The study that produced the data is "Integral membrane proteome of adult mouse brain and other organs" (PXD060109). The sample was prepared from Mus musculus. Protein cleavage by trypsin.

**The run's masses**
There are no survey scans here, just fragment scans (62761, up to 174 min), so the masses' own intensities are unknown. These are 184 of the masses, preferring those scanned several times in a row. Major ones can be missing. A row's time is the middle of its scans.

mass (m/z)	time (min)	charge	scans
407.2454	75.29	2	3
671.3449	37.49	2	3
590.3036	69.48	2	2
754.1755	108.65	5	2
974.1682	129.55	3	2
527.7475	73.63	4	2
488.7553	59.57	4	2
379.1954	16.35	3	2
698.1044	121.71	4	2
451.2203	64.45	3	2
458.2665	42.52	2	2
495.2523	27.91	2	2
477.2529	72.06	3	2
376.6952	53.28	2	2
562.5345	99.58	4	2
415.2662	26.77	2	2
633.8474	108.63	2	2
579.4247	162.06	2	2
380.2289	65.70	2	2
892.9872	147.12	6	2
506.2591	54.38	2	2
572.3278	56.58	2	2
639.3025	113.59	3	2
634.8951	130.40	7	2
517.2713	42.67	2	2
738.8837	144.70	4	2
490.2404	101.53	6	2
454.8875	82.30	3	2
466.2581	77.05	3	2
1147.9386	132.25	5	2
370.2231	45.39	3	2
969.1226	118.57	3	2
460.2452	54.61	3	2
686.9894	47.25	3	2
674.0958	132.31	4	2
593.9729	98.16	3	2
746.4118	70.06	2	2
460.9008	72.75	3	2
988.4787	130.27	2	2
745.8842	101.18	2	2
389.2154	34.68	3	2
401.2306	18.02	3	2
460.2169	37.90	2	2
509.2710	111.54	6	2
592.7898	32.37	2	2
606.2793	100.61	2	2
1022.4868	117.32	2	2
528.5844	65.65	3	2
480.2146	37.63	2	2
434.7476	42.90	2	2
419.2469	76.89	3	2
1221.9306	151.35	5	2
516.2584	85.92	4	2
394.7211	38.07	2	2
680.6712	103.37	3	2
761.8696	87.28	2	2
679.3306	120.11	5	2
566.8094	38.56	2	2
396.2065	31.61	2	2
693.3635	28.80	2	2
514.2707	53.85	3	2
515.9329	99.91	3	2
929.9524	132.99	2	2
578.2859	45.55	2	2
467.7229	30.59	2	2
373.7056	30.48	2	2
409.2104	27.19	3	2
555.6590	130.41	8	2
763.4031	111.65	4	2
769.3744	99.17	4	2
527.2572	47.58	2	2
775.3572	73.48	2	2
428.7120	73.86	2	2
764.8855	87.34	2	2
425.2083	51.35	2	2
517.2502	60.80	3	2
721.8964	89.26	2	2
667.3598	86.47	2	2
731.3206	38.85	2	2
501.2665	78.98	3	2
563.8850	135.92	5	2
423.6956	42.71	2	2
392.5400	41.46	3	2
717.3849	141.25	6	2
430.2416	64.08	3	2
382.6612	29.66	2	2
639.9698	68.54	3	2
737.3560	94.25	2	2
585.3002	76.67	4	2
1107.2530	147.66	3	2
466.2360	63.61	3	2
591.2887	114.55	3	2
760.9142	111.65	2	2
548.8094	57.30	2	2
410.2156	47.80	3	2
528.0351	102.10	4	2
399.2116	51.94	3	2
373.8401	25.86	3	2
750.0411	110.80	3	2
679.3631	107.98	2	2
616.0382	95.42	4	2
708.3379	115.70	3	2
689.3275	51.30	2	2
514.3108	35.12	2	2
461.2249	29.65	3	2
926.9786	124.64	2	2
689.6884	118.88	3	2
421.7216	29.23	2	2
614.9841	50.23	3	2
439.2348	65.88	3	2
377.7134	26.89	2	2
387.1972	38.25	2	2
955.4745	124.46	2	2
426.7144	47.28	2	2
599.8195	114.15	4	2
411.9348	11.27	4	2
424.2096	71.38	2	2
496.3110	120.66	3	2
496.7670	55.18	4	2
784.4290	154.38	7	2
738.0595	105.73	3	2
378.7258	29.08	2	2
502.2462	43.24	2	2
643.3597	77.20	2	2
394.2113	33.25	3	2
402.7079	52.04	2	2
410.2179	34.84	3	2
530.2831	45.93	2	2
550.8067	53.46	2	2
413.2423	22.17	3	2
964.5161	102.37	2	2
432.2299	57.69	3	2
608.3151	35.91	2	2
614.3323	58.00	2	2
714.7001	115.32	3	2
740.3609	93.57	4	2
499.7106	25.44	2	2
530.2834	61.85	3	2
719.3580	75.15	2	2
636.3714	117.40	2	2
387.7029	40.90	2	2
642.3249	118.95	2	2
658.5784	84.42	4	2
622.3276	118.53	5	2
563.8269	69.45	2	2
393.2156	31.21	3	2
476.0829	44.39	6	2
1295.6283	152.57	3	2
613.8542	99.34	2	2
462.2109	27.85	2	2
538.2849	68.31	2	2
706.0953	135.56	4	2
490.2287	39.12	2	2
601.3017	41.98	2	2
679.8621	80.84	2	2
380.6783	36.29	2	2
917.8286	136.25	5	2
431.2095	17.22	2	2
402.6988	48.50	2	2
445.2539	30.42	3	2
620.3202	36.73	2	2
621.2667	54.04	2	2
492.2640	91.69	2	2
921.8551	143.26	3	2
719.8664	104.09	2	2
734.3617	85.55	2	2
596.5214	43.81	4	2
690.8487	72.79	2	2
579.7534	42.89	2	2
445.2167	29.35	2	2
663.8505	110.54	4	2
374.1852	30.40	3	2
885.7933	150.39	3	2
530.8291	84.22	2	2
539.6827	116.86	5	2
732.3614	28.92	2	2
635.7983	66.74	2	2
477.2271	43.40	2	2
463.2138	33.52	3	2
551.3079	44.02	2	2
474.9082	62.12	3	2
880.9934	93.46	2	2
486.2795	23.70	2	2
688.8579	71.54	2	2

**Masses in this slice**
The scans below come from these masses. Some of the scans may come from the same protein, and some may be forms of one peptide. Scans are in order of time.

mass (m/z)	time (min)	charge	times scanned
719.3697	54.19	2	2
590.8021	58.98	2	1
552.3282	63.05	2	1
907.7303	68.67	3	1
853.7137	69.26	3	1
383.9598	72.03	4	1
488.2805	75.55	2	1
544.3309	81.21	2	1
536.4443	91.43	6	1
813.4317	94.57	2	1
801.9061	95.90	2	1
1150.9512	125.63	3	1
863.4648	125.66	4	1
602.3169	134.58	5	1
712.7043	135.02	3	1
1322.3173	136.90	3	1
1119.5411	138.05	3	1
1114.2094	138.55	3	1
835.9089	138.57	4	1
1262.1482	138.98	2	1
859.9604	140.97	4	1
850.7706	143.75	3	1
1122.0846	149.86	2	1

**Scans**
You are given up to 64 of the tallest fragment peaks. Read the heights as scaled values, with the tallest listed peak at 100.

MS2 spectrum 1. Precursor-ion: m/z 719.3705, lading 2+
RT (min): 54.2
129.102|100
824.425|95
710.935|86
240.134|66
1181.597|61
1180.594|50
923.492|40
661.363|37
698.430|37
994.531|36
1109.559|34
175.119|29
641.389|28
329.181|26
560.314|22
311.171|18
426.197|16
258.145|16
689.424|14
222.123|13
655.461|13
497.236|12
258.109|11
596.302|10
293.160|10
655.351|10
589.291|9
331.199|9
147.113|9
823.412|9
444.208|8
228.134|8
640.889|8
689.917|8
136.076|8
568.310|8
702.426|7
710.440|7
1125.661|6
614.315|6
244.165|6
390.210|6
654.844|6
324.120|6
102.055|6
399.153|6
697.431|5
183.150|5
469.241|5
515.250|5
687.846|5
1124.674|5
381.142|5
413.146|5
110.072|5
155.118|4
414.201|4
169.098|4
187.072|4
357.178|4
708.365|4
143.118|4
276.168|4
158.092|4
Identified fragments: y1 at 175.12, y2 at 276.17, y3 at 390.21, y5 at 560.31, y6 at 661.36, y7 at 824.43, y8 at 923.49, y9 at 994.53, y10 at 1109.56, y11 at 1180.59, y12++ at 654.84, b2 at 258.15, b3 at 329.18, b4 at 444.21, b5 at 515.25, b6 at 614.32, y1-NH3 at 158.09, b2-H2O at 240.13, b3-H2O at 311.17, b4-H2O at 426.20, b5-H2O at 497.24, b6-H2O at 596.30, a1 at 102.06, int. AD at 187.07, int. LN at 228.13, int. ADA at 258.11, int. ADAV at 357.18, immonium Y at 136.08, y11 iso1 at 1181.60
Peptide matches: {"EKADAVYTGLNTR": 0.99}

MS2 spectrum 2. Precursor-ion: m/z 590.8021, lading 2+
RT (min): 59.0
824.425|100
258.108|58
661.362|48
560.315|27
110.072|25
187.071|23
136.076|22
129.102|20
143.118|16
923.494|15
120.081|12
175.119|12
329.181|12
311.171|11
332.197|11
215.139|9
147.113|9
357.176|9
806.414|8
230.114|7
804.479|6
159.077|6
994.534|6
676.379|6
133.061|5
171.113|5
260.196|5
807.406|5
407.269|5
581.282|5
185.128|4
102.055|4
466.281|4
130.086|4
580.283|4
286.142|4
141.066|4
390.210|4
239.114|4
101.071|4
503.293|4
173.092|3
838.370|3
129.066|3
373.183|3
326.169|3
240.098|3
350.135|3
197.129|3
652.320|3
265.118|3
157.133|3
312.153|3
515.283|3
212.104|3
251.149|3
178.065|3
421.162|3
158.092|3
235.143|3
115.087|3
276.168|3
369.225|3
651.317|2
Compared with scan 1, the neutral mass is about 257.14 Da lighter. Recurring here: that scan's y1, y2, y3, y5, y6, y7, y8 and y9. Moved by the same mass: that scan's b4 to 187.07 (b2 here), b5 to 258.11 (b3 here), b6 to 357.18 (b4 here).
Identified fragments: y1 at 175.12, y2 at 276.17, y3 at 390.21, y4 at 503.29, y5 at 560.32, y6 at 661.36, y7 at 824.43, y8 at 923.49, y9 at 994.53, b2 at 187.07, b3 at 258.11, b4 at 357.18, y1-NH3 at 158.09, y3-NH3 at 373.18, y7-H2O at 806.41, y7-NH3 at 807.41, b3-H2O at 240.10, a2 at 159.08, a3 at 230.11, a4 at 329.18, int. AV-CO at 143.12, int. AV at 171.11, int. YT at 265.12, int. DAV at 286.14, immonium Y at 136.08
Peptide matches: {"ADAVYTGLNTR": 0.99}

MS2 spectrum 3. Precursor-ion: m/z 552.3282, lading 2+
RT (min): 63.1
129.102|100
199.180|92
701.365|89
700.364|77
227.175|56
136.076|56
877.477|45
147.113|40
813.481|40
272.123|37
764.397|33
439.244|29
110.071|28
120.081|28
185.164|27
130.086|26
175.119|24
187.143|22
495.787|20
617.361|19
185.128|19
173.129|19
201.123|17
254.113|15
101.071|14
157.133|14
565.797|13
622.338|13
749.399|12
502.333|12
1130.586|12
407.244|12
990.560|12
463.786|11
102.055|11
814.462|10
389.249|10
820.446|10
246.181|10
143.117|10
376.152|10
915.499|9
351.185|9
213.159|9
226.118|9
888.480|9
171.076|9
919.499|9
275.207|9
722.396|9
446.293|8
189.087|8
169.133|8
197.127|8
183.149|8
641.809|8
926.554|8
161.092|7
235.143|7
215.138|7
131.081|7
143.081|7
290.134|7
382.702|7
Identified fragments: y1 at 147.11, y2 at 275.21, y3 at 389.25, y4 at 502.33, y5 at 617.36, y6 at 764.40, y6++ at 382.70, y7 at 877.48, y7++ at 439.24, y8 at 990.56, y8++ at 495.79, b2 at 227.18, y1-H2O at 129.10, y1-NH3 at 130.09, y7-CH4SO at 813.48, y7-CH4SO++ at 407.24, y8-CH4SO++ at 463.79, a2 at 199.18, int. LM[Oxidation]D at 376.15
Peptide matches: {"ILLM[Oxidation]DLNKK": 0.99}

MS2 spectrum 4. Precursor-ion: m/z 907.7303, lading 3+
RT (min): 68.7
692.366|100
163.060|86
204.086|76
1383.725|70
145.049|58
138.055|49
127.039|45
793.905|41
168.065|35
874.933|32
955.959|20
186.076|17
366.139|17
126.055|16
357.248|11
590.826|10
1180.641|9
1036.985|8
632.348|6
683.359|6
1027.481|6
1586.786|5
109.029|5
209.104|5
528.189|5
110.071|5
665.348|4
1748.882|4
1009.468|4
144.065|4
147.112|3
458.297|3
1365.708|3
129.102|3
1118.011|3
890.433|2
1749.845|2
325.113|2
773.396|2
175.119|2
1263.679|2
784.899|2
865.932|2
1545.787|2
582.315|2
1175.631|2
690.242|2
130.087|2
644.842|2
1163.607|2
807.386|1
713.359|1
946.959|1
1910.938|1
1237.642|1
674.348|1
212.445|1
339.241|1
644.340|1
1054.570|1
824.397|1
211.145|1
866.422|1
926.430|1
Identified fragments: y1 at 147.11, y3 at 357.25, y4 at 458.30, b2 at 209.10, b7 at 824.40, y1-H2O at 129.10, y1-NH3 at 130.09, y3-H2O at 339.24, b7-NH3 at 807.39, HexNAc fragment at 138.06, HexNAc fragment at 144.07, HexNAc-2H2O at 168.07, HexNAc-H2O at 186.08, HexNAc at 204.09, HexHexNAc at 366.14, Hex2HexNAc at 528.19, Y0++ at 590.83, Y1++ at 692.37, Y2++ at 793.91, Y3++ at 874.93, Y4++ at 955.96, Y5++ at 1036.99, Y0 at 1180.64, Y1 at 1383.73, Y2 at 1586.79, Y3 at 1748.88, int. PL at 211.15, immonium H at 110.07
Peptide matches: {"HAN[Glycan:HexNAc2Hex7]WTLTPLK": 0.90}

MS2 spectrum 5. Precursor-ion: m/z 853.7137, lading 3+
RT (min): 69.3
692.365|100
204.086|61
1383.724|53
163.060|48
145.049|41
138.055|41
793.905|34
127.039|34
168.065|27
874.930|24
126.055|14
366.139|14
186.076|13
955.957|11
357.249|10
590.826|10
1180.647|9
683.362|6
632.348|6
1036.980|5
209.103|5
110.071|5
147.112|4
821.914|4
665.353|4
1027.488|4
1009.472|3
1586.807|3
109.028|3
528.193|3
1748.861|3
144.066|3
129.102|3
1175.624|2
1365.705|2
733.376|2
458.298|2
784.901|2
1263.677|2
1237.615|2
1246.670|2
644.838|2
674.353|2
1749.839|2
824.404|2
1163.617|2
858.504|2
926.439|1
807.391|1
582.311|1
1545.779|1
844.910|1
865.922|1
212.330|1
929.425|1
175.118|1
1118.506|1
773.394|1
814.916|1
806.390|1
Identified fragments: y1 at 147.11, y3 at 357.25, y4 at 458.30, y7 at 858.50, b2 at 209.10, b7 at 824.40, y1-H2O at 129.10, b7-H2O at 806.39, HexNAc fragment at 138.06, HexNAc fragment at 144.07, HexNAc-2H2O at 168.07, HexNAc-H2O at 186.08, HexNAc at 204.09, HexHexNAc at 366.14, Hex2HexNAc at 528.19, Y0++ at 590.83, Y1++ at 692.37, Y2++ at 793.91, Y3++ at 874.93, Y4++ at 955.96, Y5++ at 1036.98, Y0 at 1180.65, Y1 at 1383.72, Y2 at 1586.81, Y3 at 1748.86, immonium H at 110.07
Peptide matches: {"HAN[Glycan:HexNAc2Hex6]WTLTPLK": 0.90}

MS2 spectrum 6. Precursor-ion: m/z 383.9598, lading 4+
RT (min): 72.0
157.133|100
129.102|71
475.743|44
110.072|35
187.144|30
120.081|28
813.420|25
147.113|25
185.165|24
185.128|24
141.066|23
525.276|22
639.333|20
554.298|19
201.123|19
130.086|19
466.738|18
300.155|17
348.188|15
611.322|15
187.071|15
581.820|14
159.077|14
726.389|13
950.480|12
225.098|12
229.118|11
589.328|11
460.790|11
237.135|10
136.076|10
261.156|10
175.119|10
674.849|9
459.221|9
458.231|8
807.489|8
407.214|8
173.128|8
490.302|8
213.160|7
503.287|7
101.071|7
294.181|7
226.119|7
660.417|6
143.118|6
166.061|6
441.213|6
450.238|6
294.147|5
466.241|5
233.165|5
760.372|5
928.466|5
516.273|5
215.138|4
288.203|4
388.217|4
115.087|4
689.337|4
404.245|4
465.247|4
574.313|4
Identified fragments: y1 at 147.11, y2 at 261.16, y3 at 348.19, y5 at 589.33, y6 at 726.39, y7 at 813.42, y7++ at 407.21, y8 at 950.48, y8++ at 475.74, y9++ at 525.28, y10++ at 581.82, y10+++ at 388.22, y11++ at 639.33, y12++ at 674.85, y12+++ at 450.24, b2 at 185.13, y1-H2O at 129.10, y1-NH3 at 130.09, y4-H2O at 458.23, y4-NH3 at 459.22, y8-H2O++ at 466.74, y9-H2O++ at 516.27, a2 at 157.13, int. AD-CO at 159.08, int. LV-CO at 185.17, int. AD at 187.07, int. DL-CO at 201.12, int. LV at 213.16, int. HS at 225.10, int. DL at 229.12, int. VH at 237.14, int. LAD at 300.16, int. DLVH at 465.25, int. SHIQ at 466.24, immonium Q at 101.07, immonium H at 110.07
Peptide matches: {"ALADLVHSHIQSNK": 0.99}

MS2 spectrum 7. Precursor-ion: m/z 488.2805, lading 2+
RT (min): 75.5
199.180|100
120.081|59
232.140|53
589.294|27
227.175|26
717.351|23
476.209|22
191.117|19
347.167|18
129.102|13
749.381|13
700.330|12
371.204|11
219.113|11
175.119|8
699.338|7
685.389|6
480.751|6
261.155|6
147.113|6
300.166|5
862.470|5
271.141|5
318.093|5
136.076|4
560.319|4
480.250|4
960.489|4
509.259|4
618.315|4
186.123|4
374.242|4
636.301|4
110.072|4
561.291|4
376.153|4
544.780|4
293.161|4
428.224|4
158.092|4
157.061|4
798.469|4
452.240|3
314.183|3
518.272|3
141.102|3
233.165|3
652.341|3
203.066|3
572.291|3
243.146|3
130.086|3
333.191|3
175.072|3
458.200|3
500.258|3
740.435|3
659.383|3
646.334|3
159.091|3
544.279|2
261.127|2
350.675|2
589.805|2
Relative to scan 3, this peptide measures about 128.10 Da lighter. Recurring here: scan 3's b2 and y1. Moved by the same mass: that scan's y3 to 261.16 (y2 here), y4 to 374.24 (y3 here), y6 to 636.30 (y5 here), y7 to 749.38 (y6 here), y8 to 862.47 (y7 here).
Identified fragments: y1 at 147.11, y2 at 261.16, y3 at 374.24, y5 at 636.30, y6 at 749.38, y7 at 862.47, b2 at 227.18, y1-H2O at 129.10, y1-NH3 at 130.09, y2-H2O at 243.15, y6-CH4SO at 685.39, y7-CH4SO at 798.47, a2 at 199.18, int. LM[Oxidation]D at 376.15
Peptide matches: {"ILLM[Oxidation]DLNK": 0.99}

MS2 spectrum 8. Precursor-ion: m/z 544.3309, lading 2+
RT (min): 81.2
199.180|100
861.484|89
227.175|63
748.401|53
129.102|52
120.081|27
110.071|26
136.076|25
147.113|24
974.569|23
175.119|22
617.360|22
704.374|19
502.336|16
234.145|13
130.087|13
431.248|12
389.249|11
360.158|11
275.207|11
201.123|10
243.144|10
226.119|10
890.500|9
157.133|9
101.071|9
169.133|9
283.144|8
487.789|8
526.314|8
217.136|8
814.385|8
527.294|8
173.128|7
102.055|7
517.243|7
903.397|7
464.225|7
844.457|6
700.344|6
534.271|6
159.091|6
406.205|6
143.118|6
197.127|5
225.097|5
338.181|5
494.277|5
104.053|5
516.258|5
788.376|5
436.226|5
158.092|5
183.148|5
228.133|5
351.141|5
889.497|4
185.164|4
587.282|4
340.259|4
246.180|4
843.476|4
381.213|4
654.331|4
Against scan 3, the neutral mass is about 15.99 Da lighter. Shared peaks include that scan's b2, y1, y2, y3, y4 and y5. Shifted by that mass, divided by the ion's charge: that scan's y6 to 748.40, y7 to 861.48, y7++ to 431.25, y8 to 974.57, y8++ to 487.79.
Identified fragments: y1 at 147.11, y2 at 275.21, y3 at 389.25, y4 at 502.34, y5 at 617.36, y6 at 748.40, y7 at 861.48, y7++ at 431.25, y8 at 974.57, y8++ at 487.79, b2 at 227.18, b3 at 340.26, y1-H2O at 129.10, y1-NH3 at 130.09, y7-H2O at 843.48, y7-NH3 at 844.46, a2 at 199.18, int. LN at 228.13, int. NK at 243.14, int. LMD at 360.16, immonium M at 104.05
Peptide matches: {"ILLMDLNKK": 0.99}

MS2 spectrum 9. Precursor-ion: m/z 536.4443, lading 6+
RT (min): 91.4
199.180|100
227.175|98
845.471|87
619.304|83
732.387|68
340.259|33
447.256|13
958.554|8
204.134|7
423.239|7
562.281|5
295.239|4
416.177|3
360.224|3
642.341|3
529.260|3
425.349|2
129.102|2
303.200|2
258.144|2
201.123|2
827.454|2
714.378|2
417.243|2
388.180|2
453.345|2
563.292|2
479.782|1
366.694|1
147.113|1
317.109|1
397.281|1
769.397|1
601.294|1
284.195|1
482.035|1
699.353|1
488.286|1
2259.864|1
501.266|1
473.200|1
Identified fragments: y1 at 147.11, b5 at 619.30, b6 at 732.39, b6++ at 366.69, b7 at 845.47, b7++ at 423.24, b8 at 958.55, b8++ at 479.78, y1-H2O at 129.10, y2-H2O at 258.14, b5-H2O at 601.29, b6-H2O at 714.38, b7-H2O at 827.45, int. LL-CO at 199.18, int. LL at 227.18, int. LLI at 340.26
Peptide matches: {"WPTHPLLIQC[Carbamidomethyl]FADHILKELNHFPEEK with an M+1 precursor": 0.50, "WPTHPLLIQC[Carbamidomethyl]FADHILKELN[Deamidated]HFPEEK": 0.10, "none of these": 0.40}
A deamidated peptide is hard to tell from a heavier isotope of the unmodified one.

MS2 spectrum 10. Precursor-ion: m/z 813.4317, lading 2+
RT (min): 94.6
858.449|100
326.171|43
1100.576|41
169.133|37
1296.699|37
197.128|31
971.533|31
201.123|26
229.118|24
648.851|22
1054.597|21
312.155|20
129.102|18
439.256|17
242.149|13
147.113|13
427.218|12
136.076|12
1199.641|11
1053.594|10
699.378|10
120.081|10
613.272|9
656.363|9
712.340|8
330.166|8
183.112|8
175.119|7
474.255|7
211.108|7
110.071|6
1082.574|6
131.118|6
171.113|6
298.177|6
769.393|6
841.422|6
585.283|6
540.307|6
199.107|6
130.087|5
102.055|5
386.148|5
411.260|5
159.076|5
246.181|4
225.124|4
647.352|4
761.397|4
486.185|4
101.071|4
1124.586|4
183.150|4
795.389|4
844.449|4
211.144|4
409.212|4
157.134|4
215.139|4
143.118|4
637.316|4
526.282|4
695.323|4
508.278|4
Identified fragments: y1 at 147.11, y2 at 246.18, y5 at 647.35, y6 at 761.40, y7 at 858.45, y8 at 971.53, y9 at 1100.58, y10 at 1199.64, y11 at 1296.70, y11++ at 648.85, y12++ at 699.38, b2 at 229.12, b3 at 330.17, b4 at 427.22, b5 at 526.28, y1-H2O at 129.10, y1-NH3 at 130.09, y7-NH3 at 841.42, y9-H2O at 1082.57, b2-H2O at 211.11, b3-H2O at 312.16, b4-H2O at 409.21, b5-H2O at 508.28, b6-H2O at 637.32, a1 at 102.06, a2 at 201.12, int. PV-CO at 169.13, int. TP-CO at 171.11, int. LP-CO at 183.15, int. PV at 197.13, int. TP at 199.11, int. LP at 211.14, int. VTP at 298.18, int. PVE at 326.17, int. PNC[Propionamide] at 386.15, int. PVEL at 439.26, int. PNC[Propionamide]NL at 613.27, int. PNC[Propionamide]NLV at 712.34
Peptide matches: {"EVTPVELPNC[Propionamide]NLVK": 0.70, "none of these": 0.30}

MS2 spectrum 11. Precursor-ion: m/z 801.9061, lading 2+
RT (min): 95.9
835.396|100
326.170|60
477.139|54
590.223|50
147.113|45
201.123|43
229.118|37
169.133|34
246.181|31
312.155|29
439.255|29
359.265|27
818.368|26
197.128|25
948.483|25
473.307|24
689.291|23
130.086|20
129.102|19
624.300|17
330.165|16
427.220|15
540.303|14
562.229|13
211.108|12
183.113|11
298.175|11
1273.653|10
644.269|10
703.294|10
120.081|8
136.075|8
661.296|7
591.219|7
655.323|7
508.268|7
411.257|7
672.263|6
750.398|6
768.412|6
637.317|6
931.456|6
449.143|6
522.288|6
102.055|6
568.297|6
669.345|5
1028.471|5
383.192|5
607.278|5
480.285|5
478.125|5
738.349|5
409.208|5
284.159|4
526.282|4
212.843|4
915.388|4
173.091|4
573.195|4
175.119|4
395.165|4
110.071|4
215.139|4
Identified fragments: y1 at 147.11, y2 at 246.18, y3 at 359.27, y4 at 473.31, y5 at 624.30, y6 at 738.35, y7 at 835.40, y8 at 948.48, y11 at 1273.65, b2 at 229.12, b3 at 330.17, b4 at 427.22, b5 at 526.28, b6 at 655.32, b7 at 768.41, y1-H2O at 129.10, y1-NH3 at 130.09, y5-NH3 at 607.28, y7-NH3 at 818.37, y8-NH3 at 931.46, b2-H2O at 211.11, b3-H2O at 312.16, b4-H2O at 409.21, b7-H2O at 750.40, a1 at 102.06, a2 at 201.12, int. PV-CO at 169.13, int. PV at 197.13, int. VTP at 298.18, int. PVE at 326.17, int. PVEL at 439.26, int. PNC[Trioxidation]N at 477.14, int. PNC[Trioxidation]NL at 590.22, int. PNC[Trioxidation]NLV at 689.29
Peptide matches: {"EVTPVELPNC[Trioxidation]NLVK": 0.90}

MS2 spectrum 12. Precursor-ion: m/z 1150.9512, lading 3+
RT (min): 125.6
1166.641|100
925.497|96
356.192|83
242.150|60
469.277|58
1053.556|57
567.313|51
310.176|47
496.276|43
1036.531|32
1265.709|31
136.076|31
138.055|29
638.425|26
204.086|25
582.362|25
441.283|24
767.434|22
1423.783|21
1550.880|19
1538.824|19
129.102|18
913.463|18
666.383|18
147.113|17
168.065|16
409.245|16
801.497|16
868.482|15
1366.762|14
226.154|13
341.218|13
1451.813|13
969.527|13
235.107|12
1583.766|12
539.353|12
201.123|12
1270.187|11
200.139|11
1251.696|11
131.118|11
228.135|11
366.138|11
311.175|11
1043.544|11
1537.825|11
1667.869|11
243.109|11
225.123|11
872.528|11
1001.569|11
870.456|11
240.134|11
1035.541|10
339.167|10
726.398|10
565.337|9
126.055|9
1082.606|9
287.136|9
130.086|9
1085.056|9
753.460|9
Identified fragments: y1 at 147.11, y2 at 310.18, y3 at 409.25, y4 at 496.28, y5 at 567.31, y6 at 666.38, y7 at 767.43, y8 at 868.48, y9 at 925.50, y10 at 1053.56, y11 at 1166.64, y12 at 1265.71, y13 at 1366.76, y14 at 1423.78, y15 at 1537.83, b2 at 242.15, b3 at 356.19, b4 at 469.28, b5 at 582.36, b8 at 913.46, b11 at 1251.70, b13 at 1451.81, b14 at 1550.88, y1-H2O at 129.10, y1-NH3 at 130.09, y10-H2O at 1035.54, y10-NH3 at 1036.53, b2-NH3 at 225.12, b3-NH3 at 339.17, b5-NH3 at 565.34, b20-NH3++ at 1085.06, a4 at 441.28, int. NI-CO at 200.14, int. LS at 201.12, int. PK at 226.15, int. NI at 228.14, int. YA at 235.11, int. QN at 243.11, int. QGT at 287.14, int. NIL at 341.22, int. PKITV at 539.35, int. PKITVV at 638.43, immonium Y at 136.08, y15 iso1 at 1538.82
Peptide matches: {"IQNILSEDPKITVVYAENGTVLQGTTVASVYK": 0.99}

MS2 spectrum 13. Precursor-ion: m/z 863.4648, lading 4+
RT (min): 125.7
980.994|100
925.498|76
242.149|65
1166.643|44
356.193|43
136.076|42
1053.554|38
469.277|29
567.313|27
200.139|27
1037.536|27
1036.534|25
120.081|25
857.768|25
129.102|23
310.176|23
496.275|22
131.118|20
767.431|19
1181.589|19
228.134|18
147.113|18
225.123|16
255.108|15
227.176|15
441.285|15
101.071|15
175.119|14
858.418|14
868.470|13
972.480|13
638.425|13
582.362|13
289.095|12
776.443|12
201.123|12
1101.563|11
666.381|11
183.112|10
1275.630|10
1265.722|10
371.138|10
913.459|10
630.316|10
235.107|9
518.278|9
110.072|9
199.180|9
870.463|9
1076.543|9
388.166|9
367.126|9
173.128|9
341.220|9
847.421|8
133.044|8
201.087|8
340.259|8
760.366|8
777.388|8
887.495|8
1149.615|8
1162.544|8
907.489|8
The same neutral mass as scan 12, in a different charge state and at about the same time. Recurring here: that scan's y5, y6, y7, y8, y9, y10, y11 and y12.
Identified fragments: y1 at 147.11, y2 at 310.18, y4 at 496.28, y5 at 567.31, y6 at 666.38, y7 at 767.43, y8 at 868.47, y9 at 925.50, y10 at 1053.55, y11 at 1166.64, y12 at 1265.72, b2 at 242.15, b3 at 356.19, b4 at 469.28, b5 at 582.36, b8 at 913.46, y1-H2O at 129.10, y9-H2O at 907.49, y10-NH3 at 1036.53, y10-H2O++ at 518.28, y11-NH3 at 1149.62, b2-NH3 at 225.12, a4 at 441.29, int. LS-CO at 173.13, int. LS-H2O at 183.11, int. IL-CO at 199.18, int. NI-CO at 200.14, int. AE at 201.09, int. LS at 201.12, int. IL at 227.18, int. NI at 228.13, int. YA at 235.11, int. NIL at 341.22, int. PKITVV at 638.43, immonium Q at 101.07, immonium Y at 136.08, y10-NH3 iso1 at 1037.54
Peptide matches: {"IQNILSEDPKITVVYAENGTVLQGTTVASVYK": 0.99}

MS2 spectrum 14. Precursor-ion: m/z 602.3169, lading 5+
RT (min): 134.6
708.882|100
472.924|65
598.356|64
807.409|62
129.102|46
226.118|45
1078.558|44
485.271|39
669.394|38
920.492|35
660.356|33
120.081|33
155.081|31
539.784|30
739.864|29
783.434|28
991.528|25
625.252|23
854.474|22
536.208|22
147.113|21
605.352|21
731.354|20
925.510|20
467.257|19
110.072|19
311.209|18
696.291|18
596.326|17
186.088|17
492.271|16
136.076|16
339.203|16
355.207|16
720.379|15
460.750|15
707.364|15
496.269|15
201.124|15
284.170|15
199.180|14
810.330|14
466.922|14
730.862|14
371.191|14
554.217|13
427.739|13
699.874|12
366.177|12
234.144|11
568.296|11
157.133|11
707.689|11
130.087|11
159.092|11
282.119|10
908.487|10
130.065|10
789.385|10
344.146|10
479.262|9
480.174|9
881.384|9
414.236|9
Identified fragments: no assignments
Peptide matches: none found

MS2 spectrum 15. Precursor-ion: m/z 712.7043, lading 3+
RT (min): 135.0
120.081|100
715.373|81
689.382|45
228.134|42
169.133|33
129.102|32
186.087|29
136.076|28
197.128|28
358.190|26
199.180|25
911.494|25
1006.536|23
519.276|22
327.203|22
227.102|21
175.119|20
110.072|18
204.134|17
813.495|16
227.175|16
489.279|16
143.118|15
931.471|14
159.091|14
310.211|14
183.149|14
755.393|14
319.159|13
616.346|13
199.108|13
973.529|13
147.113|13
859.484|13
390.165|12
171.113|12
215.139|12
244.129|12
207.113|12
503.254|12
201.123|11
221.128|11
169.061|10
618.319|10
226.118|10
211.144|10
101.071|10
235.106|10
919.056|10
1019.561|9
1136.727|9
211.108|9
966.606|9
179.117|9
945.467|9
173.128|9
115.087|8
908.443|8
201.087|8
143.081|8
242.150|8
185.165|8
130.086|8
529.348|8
Identified fragments: y1 at 147.11, y2 at 204.13, y3 at 319.16, y5 at 519.28, y7 at 689.38, y9 at 859.48, y10 at 973.53, b2 at 228.13, b3 at 327.20, b9 at 945.47, y1-H2O at 129.10, y1-NH3 at 130.09, b2-NH3 at 211.11, immonium Q at 101.07, immonium F at 120.08
Peptide matches: {"VQVVAEGFDFANGIGISLDGK": 0.99}

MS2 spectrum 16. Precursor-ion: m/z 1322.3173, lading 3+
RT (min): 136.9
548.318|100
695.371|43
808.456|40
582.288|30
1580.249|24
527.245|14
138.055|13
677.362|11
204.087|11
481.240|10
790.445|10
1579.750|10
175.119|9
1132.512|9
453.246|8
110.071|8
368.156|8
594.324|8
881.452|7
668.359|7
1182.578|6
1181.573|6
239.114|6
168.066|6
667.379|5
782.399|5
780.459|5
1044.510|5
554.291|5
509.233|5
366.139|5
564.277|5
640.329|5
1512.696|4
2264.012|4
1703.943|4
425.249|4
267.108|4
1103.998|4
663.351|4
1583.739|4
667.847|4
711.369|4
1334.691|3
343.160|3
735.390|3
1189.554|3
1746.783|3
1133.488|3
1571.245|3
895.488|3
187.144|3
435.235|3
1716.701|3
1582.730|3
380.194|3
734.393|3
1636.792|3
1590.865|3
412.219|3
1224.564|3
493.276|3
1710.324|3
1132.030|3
Identified fragments: y1 at 175.12, y4 at 548.32, y5 at 663.35, y7 at 881.45, y8 at 1044.51, y9 at 1181.57, y13 at 1582.73, b4 at 453.25, b5 at 582.29, b6 at 695.37, b7 at 808.46, b12 at 1334.69, b12++ at 667.85, b4-H2O at 435.24, b5-H2O at 564.28, b6-H2O at 677.36, b7-H2O at 790.45, a2 at 187.14, a4 at 425.25, a5 at 554.29, a6 at 667.38, a7 at 780.46, int. TH at 239.11, int. HE at 267.11, int. IND at 343.16, int. THE at 368.16, int. HEL at 380.19, int. PSIN at 412.22, int. ITHE at 481.24, int. HELL at 493.28, int. PSIND at 527.25, int. PSINDI at 640.33, immonium H at 110.07, y9 iso1 at 1182.58, y13 iso1 at 1583.74
Peptide matches: {"TITHELLPSINDIAAIGPESFYATNDHYFADPYLR": 0.90}

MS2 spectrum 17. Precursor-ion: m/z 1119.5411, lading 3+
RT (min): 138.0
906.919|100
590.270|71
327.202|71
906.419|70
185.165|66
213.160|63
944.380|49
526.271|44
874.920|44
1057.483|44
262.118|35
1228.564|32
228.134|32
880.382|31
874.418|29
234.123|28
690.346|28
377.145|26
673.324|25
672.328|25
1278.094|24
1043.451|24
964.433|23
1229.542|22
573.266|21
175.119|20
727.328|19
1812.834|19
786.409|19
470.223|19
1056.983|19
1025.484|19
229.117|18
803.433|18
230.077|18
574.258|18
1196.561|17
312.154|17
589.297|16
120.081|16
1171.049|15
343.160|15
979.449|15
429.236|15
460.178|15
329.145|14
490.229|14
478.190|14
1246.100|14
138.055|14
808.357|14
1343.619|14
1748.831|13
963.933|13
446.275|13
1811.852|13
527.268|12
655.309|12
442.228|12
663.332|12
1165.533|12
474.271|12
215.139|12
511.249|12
Identified fragments: y1 at 175.12, y5 at 590.27, y6 at 727.33, y8 at 944.38, y9 at 1043.45, y10 at 1229.54, y14++ at 808.36, y16++ at 906.42, y17++ at 963.93, y19++ at 1056.98, b2 at 213.16, b3 at 327.20, b4 at 474.27, b5 at 589.30, b6 at 690.35, b7 at 803.43, y5-CH4SO at 526.27, y6-CH4SO at 663.33, y8-CH4SO at 880.38, y9-CH4SO at 979.45, y10-CH4SO at 1165.53, y16-CH4SO++ at 874.42, b6-H2O at 672.33, b6-NH3 at 673.32, b7-NH3 at 786.41, a2 at 185.17, a4 at 446.28, int. TL at 215.14, int. LN at 228.13, int. DL at 229.12, int. DN at 230.08, int. NF-CO at 234.12, int. NF at 262.12, int. VDP at 312.15, int. VDN at 329.15, int. DNI at 343.16, int. NFD at 377.15, int. DTLV at 429.24, int. LVDN at 442.23, int. PVTGD at 470.22, int. NFDT at 478.19, int. LNFD at 490.23, immonium F at 120.08, y16-CH4SO++ iso1 at 874.92, y16++ iso1 at 906.92, y17++ iso1 at 964.43, y19++ iso1 at 1057.48
Peptide matches: {"VLNFDTLVDNISVDPVTGDLWVGC[Carbamidomethyl]HPNGM[Oxidation]R": 0.99}

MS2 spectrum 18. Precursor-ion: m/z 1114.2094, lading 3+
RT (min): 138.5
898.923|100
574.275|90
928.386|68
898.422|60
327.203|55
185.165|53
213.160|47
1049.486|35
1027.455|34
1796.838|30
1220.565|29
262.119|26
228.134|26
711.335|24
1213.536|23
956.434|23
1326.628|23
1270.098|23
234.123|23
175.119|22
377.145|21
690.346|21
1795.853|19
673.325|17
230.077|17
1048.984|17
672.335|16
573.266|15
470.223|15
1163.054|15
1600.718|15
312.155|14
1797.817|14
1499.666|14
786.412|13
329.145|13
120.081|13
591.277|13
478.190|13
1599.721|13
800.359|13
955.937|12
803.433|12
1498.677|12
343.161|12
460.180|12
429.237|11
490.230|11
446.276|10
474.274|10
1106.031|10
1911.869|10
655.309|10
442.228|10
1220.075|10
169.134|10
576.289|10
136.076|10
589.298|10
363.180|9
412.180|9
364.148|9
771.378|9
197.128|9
Relative to scan 17, this peptide measures about 16.00 Da lighter. The peaks in common include that scan's b2, b3, b4, b5, b6, b7 and y1. Shifted by that mass: scan 17's y5 to 574.28, y6 to 711.34, y8 to 928.39, y9 to 1027.46, y10 to 1213.54.
Identified fragments: y1 at 175.12, y3 at 363.18, y5 at 574.28, y6 at 711.34, y8 at 928.39, y9 at 1027.46, y10 at 1213.54, y11 at 1326.63, y13 at 1498.68, y14 at 1599.72, y14++ at 800.36, y16 at 1795.85, y16++ at 898.42, y17++ at 955.94, y19++ at 1048.98, y22++ at 1220.08, b2 at 213.16, b3 at 327.20, b4 at 474.27, b5 at 589.30, b6 at 690.35, b7 at 803.43, b6-H2O at 672.34, b6-NH3 at 673.33, a2 at 185.17, a4 at 446.28, int. PV-CO at 169.13, int. PV at 197.13, int. LN at 228.13, int. DN at 230.08, int. NF-CO at 234.12, int. NF at 262.12, int. VDP at 312.16, int. VDN at 329.15, int. DNI at 343.16, int. FDT at 364.15, int. NFD at 377.15, int. DTLV at 429.24, int. LVDN at 442.23, int. PVTGD at 470.22, int. NFDT at 478.19, int. LNFD at 490.23, immonium F at 120.08, y16++ iso1 at 898.92, y17++ iso1 at 956.43, y19++ iso1 at 1049.49, y14 iso1 at 1600.72
Peptide matches: {"VLNFDTLVDNISVDPVTGDLWVGC[Carbamidomethyl]HPNGMR": 0.99}

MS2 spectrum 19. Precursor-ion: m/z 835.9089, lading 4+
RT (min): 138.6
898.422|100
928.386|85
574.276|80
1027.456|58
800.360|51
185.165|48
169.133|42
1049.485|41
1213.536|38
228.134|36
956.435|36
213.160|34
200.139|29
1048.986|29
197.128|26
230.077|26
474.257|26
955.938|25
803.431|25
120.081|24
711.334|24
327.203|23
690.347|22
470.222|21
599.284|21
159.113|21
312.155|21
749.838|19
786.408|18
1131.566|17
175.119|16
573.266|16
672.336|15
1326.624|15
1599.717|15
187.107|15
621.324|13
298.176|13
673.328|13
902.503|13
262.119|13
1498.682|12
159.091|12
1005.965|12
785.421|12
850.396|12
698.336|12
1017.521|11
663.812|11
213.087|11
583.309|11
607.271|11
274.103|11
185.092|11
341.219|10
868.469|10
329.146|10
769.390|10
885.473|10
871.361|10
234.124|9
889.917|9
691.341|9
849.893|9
The same neutral mass as scan 18, in a different charge state and at about the same time. Recurring here: that scan's y9, y10, y11, y14, y14++, y16++, y17++ and y19++.
Identified fragments: y1 at 175.12, y5 at 574.28, y6 at 711.33, y7 at 871.36, y8 at 928.39, y9 at 1027.46, y10 at 1213.54, y10++ at 607.27, y11 at 1326.62, y11++ at 663.81, y13++ at 749.84, y14 at 1599.72, y14++ at 800.36, y15++ at 849.89, y16++ at 898.42, y16+++ at 599.28, y17++ at 955.94, y19++ at 1048.99, b2 at 213.16, b3 at 327.20, b6 at 690.35, b7 at 803.43, b8 at 902.50, b9 at 1017.52, b10 at 1131.57, y16-NH3++ at 889.92, b6-H2O at 672.34, b7-H2O at 785.42, b7-NH3 at 786.41, b8-NH3 at 885.47, a2 at 185.17, int. SV-CO at 159.11, int. PV-CO at 169.13, int. DP-CO at 185.09, int. SV at 187.11, int. PV at 197.13, int. LN-CO at 200.14, int. DP at 213.09, int. LN at 228.13, int. DN at 230.08, int. NF-CO at 234.12, int. NF at 262.12, int. TGD at 274.10, int. PVT at 298.18, int. VDP at 312.16, int. VDN at 329.15, int. PVTGD at 470.22, int. PVTGDL at 583.31, immonium F at 120.08, immonium W at 159.09, y15++ iso1 at 850.40, y17++ iso1 at 956.44, y19++ iso1 at 1049.49
Peptide matches: {"VLNFDTLVDNISVDPVTGDLWVGC[Carbamidomethyl]HPNGMR": 0.99}

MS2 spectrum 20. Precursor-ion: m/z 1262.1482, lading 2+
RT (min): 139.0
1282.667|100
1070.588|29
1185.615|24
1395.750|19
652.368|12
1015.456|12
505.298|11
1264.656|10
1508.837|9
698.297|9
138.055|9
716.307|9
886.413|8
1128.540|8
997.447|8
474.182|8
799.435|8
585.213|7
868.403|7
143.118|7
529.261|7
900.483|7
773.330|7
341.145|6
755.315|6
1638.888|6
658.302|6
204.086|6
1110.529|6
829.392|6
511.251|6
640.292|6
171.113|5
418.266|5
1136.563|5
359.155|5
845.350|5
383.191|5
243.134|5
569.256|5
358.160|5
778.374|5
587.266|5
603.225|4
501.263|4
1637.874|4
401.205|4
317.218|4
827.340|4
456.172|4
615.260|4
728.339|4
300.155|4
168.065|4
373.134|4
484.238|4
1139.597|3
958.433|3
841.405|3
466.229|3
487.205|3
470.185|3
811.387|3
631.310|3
Identified fragments: y3 at 317.22, y4 at 418.27, y5 at 505.30, y6 at 652.37, y7 at 799.44, y8 at 900.48, y10 at 1070.59, y11 at 1185.62, y12 at 1282.67, y13 at 1395.75, y14 at 1508.84, y15 at 1637.87, b2 at 171.11, b3 at 300.16, b4 at 401.21, b6 at 529.26, b7 at 658.30, b8 at 773.33, b9 at 886.41, b10 at 1015.46, b11 at 1128.54, y12-H2O at 1264.66, b4-H2O at 383.19, b6-H2O at 511.25, b7-H2O at 640.29, b8-H2O at 755.32, b9-H2O at 868.40, b10-H2O at 997.45, b11-H2O at 1110.53, a2 at 143.12, a6 at 501.26, int. IE at 243.13, int. EDL at 358.16, int. ETGA at 359.16, int. GAED at 373.13, int. PN[Deamidated]GLT at 484.24, int. EDLE at 487.21, int. PN[Deamidated]GLTF at 631.31, y15 iso1 at 1638.89
Peptide matches: {"GIETGAEDLEILPN[Deamidated]GLTFFSTGLK": 0.99}

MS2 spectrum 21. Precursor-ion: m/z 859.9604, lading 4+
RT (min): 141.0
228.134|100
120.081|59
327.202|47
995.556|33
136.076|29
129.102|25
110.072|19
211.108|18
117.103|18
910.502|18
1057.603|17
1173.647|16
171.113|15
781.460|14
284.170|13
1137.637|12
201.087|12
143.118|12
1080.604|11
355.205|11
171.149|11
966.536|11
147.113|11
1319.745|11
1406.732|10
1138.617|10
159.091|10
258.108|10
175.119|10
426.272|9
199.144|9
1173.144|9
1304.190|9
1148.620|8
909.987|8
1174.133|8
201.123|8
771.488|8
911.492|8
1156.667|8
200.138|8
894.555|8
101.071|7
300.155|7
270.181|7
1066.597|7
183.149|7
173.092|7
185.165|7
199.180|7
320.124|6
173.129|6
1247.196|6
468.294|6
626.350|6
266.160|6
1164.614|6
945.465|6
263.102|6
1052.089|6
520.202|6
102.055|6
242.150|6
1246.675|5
Compared with scan 15, this peptide measures about 1300.72 Da heavier. Recurring here: scan 15's b2, b3, b9 and y1.
Identified fragments: y1 at 147.11, y2 at 284.17, y3 at 355.21, y4 at 468.29, y7 at 781.46, y8 at 894.56, y9 at 1057.60, y10 at 1156.67, y11 at 1319.75, y16++ at 910.50, y18++ at 995.56, y19++ at 1052.09, y20++ at 1080.60, y21++ at 1137.64, y22++ at 1173.14, y23++ at 1246.68, y24++ at 1304.19, b2 at 228.13, b3 at 327.20, b4 at 426.27, b6 at 626.35, b9 at 945.47, y1-H2O at 129.10, y2-H2O at 266.16, y22-NH3++ at 1164.61, b2-NH3 at 211.11, a2 at 200.14, int. VA-CO at 143.12, int. VA at 171.11, int. VV-CO at 171.15, int. AE-CO at 173.09, int. IS-CO at 173.13, int. VV at 199.14, int. AE at 201.09, int. IS at 201.12, int. AEG at 258.11, int. FD at 263.10, int. VVA at 270.18, int. VAE at 300.16, int. GFD at 320.12, immonium Q at 101.07, immonium E at 102.06, immonium H at 110.07, immonium F at 120.08, immonium Y at 136.08, y22++ iso1 at 1173.65
Peptide matches: {"VQVVAEGFDFANGIGISLDGKYVYIAELLAHK": 0.99}

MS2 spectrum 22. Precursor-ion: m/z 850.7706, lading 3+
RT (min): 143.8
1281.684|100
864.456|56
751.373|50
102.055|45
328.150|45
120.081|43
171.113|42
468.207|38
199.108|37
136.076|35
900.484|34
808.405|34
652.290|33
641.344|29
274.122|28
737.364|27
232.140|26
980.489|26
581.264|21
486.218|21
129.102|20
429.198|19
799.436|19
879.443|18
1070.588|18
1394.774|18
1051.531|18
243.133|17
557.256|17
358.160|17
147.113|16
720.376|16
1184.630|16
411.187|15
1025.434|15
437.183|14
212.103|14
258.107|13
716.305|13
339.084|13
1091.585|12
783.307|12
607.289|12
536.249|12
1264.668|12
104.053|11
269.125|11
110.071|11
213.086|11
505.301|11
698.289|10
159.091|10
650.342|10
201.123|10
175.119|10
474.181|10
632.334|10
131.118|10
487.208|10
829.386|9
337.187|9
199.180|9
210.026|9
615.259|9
Against scan 20, the neutral mass is about 27.01 Da heavier. Recurring here: scan 20's y5, y7, y8 and y10.
Identified fragments: y1 at 147.11, y5 at 505.30, y7 at 799.44, y8 at 900.48, y10 at 1070.59, y11 at 1184.63, y12 at 1281.68, y12++ at 641.34, y13 at 1394.77, b2 at 199.11, b3 at 328.15, b4 at 429.20, b5 at 486.22, b6 at 557.26, y1-H2O at 129.10, y4-NH3++ at 201.12, y12-NH3 at 1264.67, y12-H2O++ at 632.33, b4-H2O at 411.19, b5-H2O at 468.21, b10-H2O at 1025.43, a2 at 171.11, int. PN at 212.10, int. IE at 243.13, int. GAE at 258.11, int. PNG at 269.13, int. EDL at 358.16, immonium E at 102.06, immonium F at 120.08
Peptide matches: {"[Formyl]-GIETGAEDLEILPNGLTFFSTGLK": 0.90}

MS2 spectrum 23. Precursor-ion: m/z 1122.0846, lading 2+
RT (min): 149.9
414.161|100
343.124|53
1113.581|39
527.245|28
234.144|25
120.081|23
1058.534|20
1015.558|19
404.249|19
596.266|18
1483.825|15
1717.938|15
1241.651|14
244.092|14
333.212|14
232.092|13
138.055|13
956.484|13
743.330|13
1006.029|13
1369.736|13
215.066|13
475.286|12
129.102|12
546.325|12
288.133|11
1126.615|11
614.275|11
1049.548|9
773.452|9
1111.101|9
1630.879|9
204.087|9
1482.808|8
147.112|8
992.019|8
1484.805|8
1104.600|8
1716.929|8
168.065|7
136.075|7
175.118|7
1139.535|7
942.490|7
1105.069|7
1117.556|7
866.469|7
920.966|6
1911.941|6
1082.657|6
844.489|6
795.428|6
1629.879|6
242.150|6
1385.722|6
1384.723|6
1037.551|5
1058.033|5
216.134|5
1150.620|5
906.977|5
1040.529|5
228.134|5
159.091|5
Identified fragments: no assignments
Peptide matches: unassigned

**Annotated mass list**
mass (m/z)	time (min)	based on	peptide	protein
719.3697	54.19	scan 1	EKADAVYTGLNTR	Fcer1g
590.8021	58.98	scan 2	ADAVYTGLNTR	Fcer1g
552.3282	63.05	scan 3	ILLM[Oxidation]DLNKK	Pon1
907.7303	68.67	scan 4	HAN[Glycan:HexNAc2Hex7]WTLTPLK	Pon1
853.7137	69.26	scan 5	HAN[Glycan:HexNAc2Hex6]WTLTPLK	Pon1
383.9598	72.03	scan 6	ALADLVHSHIQSNK	Fech
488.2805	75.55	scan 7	ILLM[Oxidation]DLNK	Pon1
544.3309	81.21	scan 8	ILLMDLNKK	Pon1
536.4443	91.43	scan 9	WPTHPLLIQC[Carbamidomethyl]FADHILKELNHFPEEK with an M+1 precursor (only a guess)	Fech, if the peptide is right
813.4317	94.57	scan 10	EVTPVELPNC[Propionamide]NLVK (uncertain)	Pon1, if the peptide is right
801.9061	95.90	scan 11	EVTPVELPNC[Trioxidation]NLVK	Pon1
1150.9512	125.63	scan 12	IQNILSEDPKITVVYAENGTVLQGTTVASVYK	Pon1
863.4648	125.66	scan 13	IQNILSEDPKITVVYAENGTVLQGTTVASVYK	Pon1
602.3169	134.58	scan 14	not assigned	-
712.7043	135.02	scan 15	VQVVAEGFDFANGIGISLDGK	Pon1
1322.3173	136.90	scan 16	TITHELLPSINDIAAIGPESFYATNDHYFADPYLR	Pon1
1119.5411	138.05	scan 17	VLNFDTLVDNISVDPVTGDLWVGC[Carbamidomethyl]HPNGM[Oxidation]R	Pon1
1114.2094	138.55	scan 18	VLNFDTLVDNISVDPVTGDLWVGC[Carbamidomethyl]HPNGMR	Pon1
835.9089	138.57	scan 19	VLNFDTLVDNISVDPVTGDLWVGC[Carbamidomethyl]HPNGMR	Pon1
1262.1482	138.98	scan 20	GIETGAEDLEILPN[Deamidated]GLTFFSTGLK	Pon1
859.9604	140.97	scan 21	VQVVAEGFDFANGIGISLDGKYVYIAELLAHK	Pon1
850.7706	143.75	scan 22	[Formyl]-GIETGAEDLEILPNGLTFFSTGLK	Pon1
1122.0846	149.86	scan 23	not assigned	-

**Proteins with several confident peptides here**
- Scans 1 and 2: 2 peptides of High affinity immunoglobulin epsilon receptor subunit gamma (Fcer1g, P20491). These scans cover residues 59-71 of its 86 residues.
- Scans 3, 4, 5, 7, 8, 11, 12, 13, 15, 16, 17, 18, 19, 20, 21 and 22: 10 peptides of Serum paraoxonase/arylesterase 1 (Pon1, P52430). These scans cover residues 33-70, 85-93, 158-192, 213-244, 251-290 and 307-338 of its 355 residues. Scan 10 may belong here too.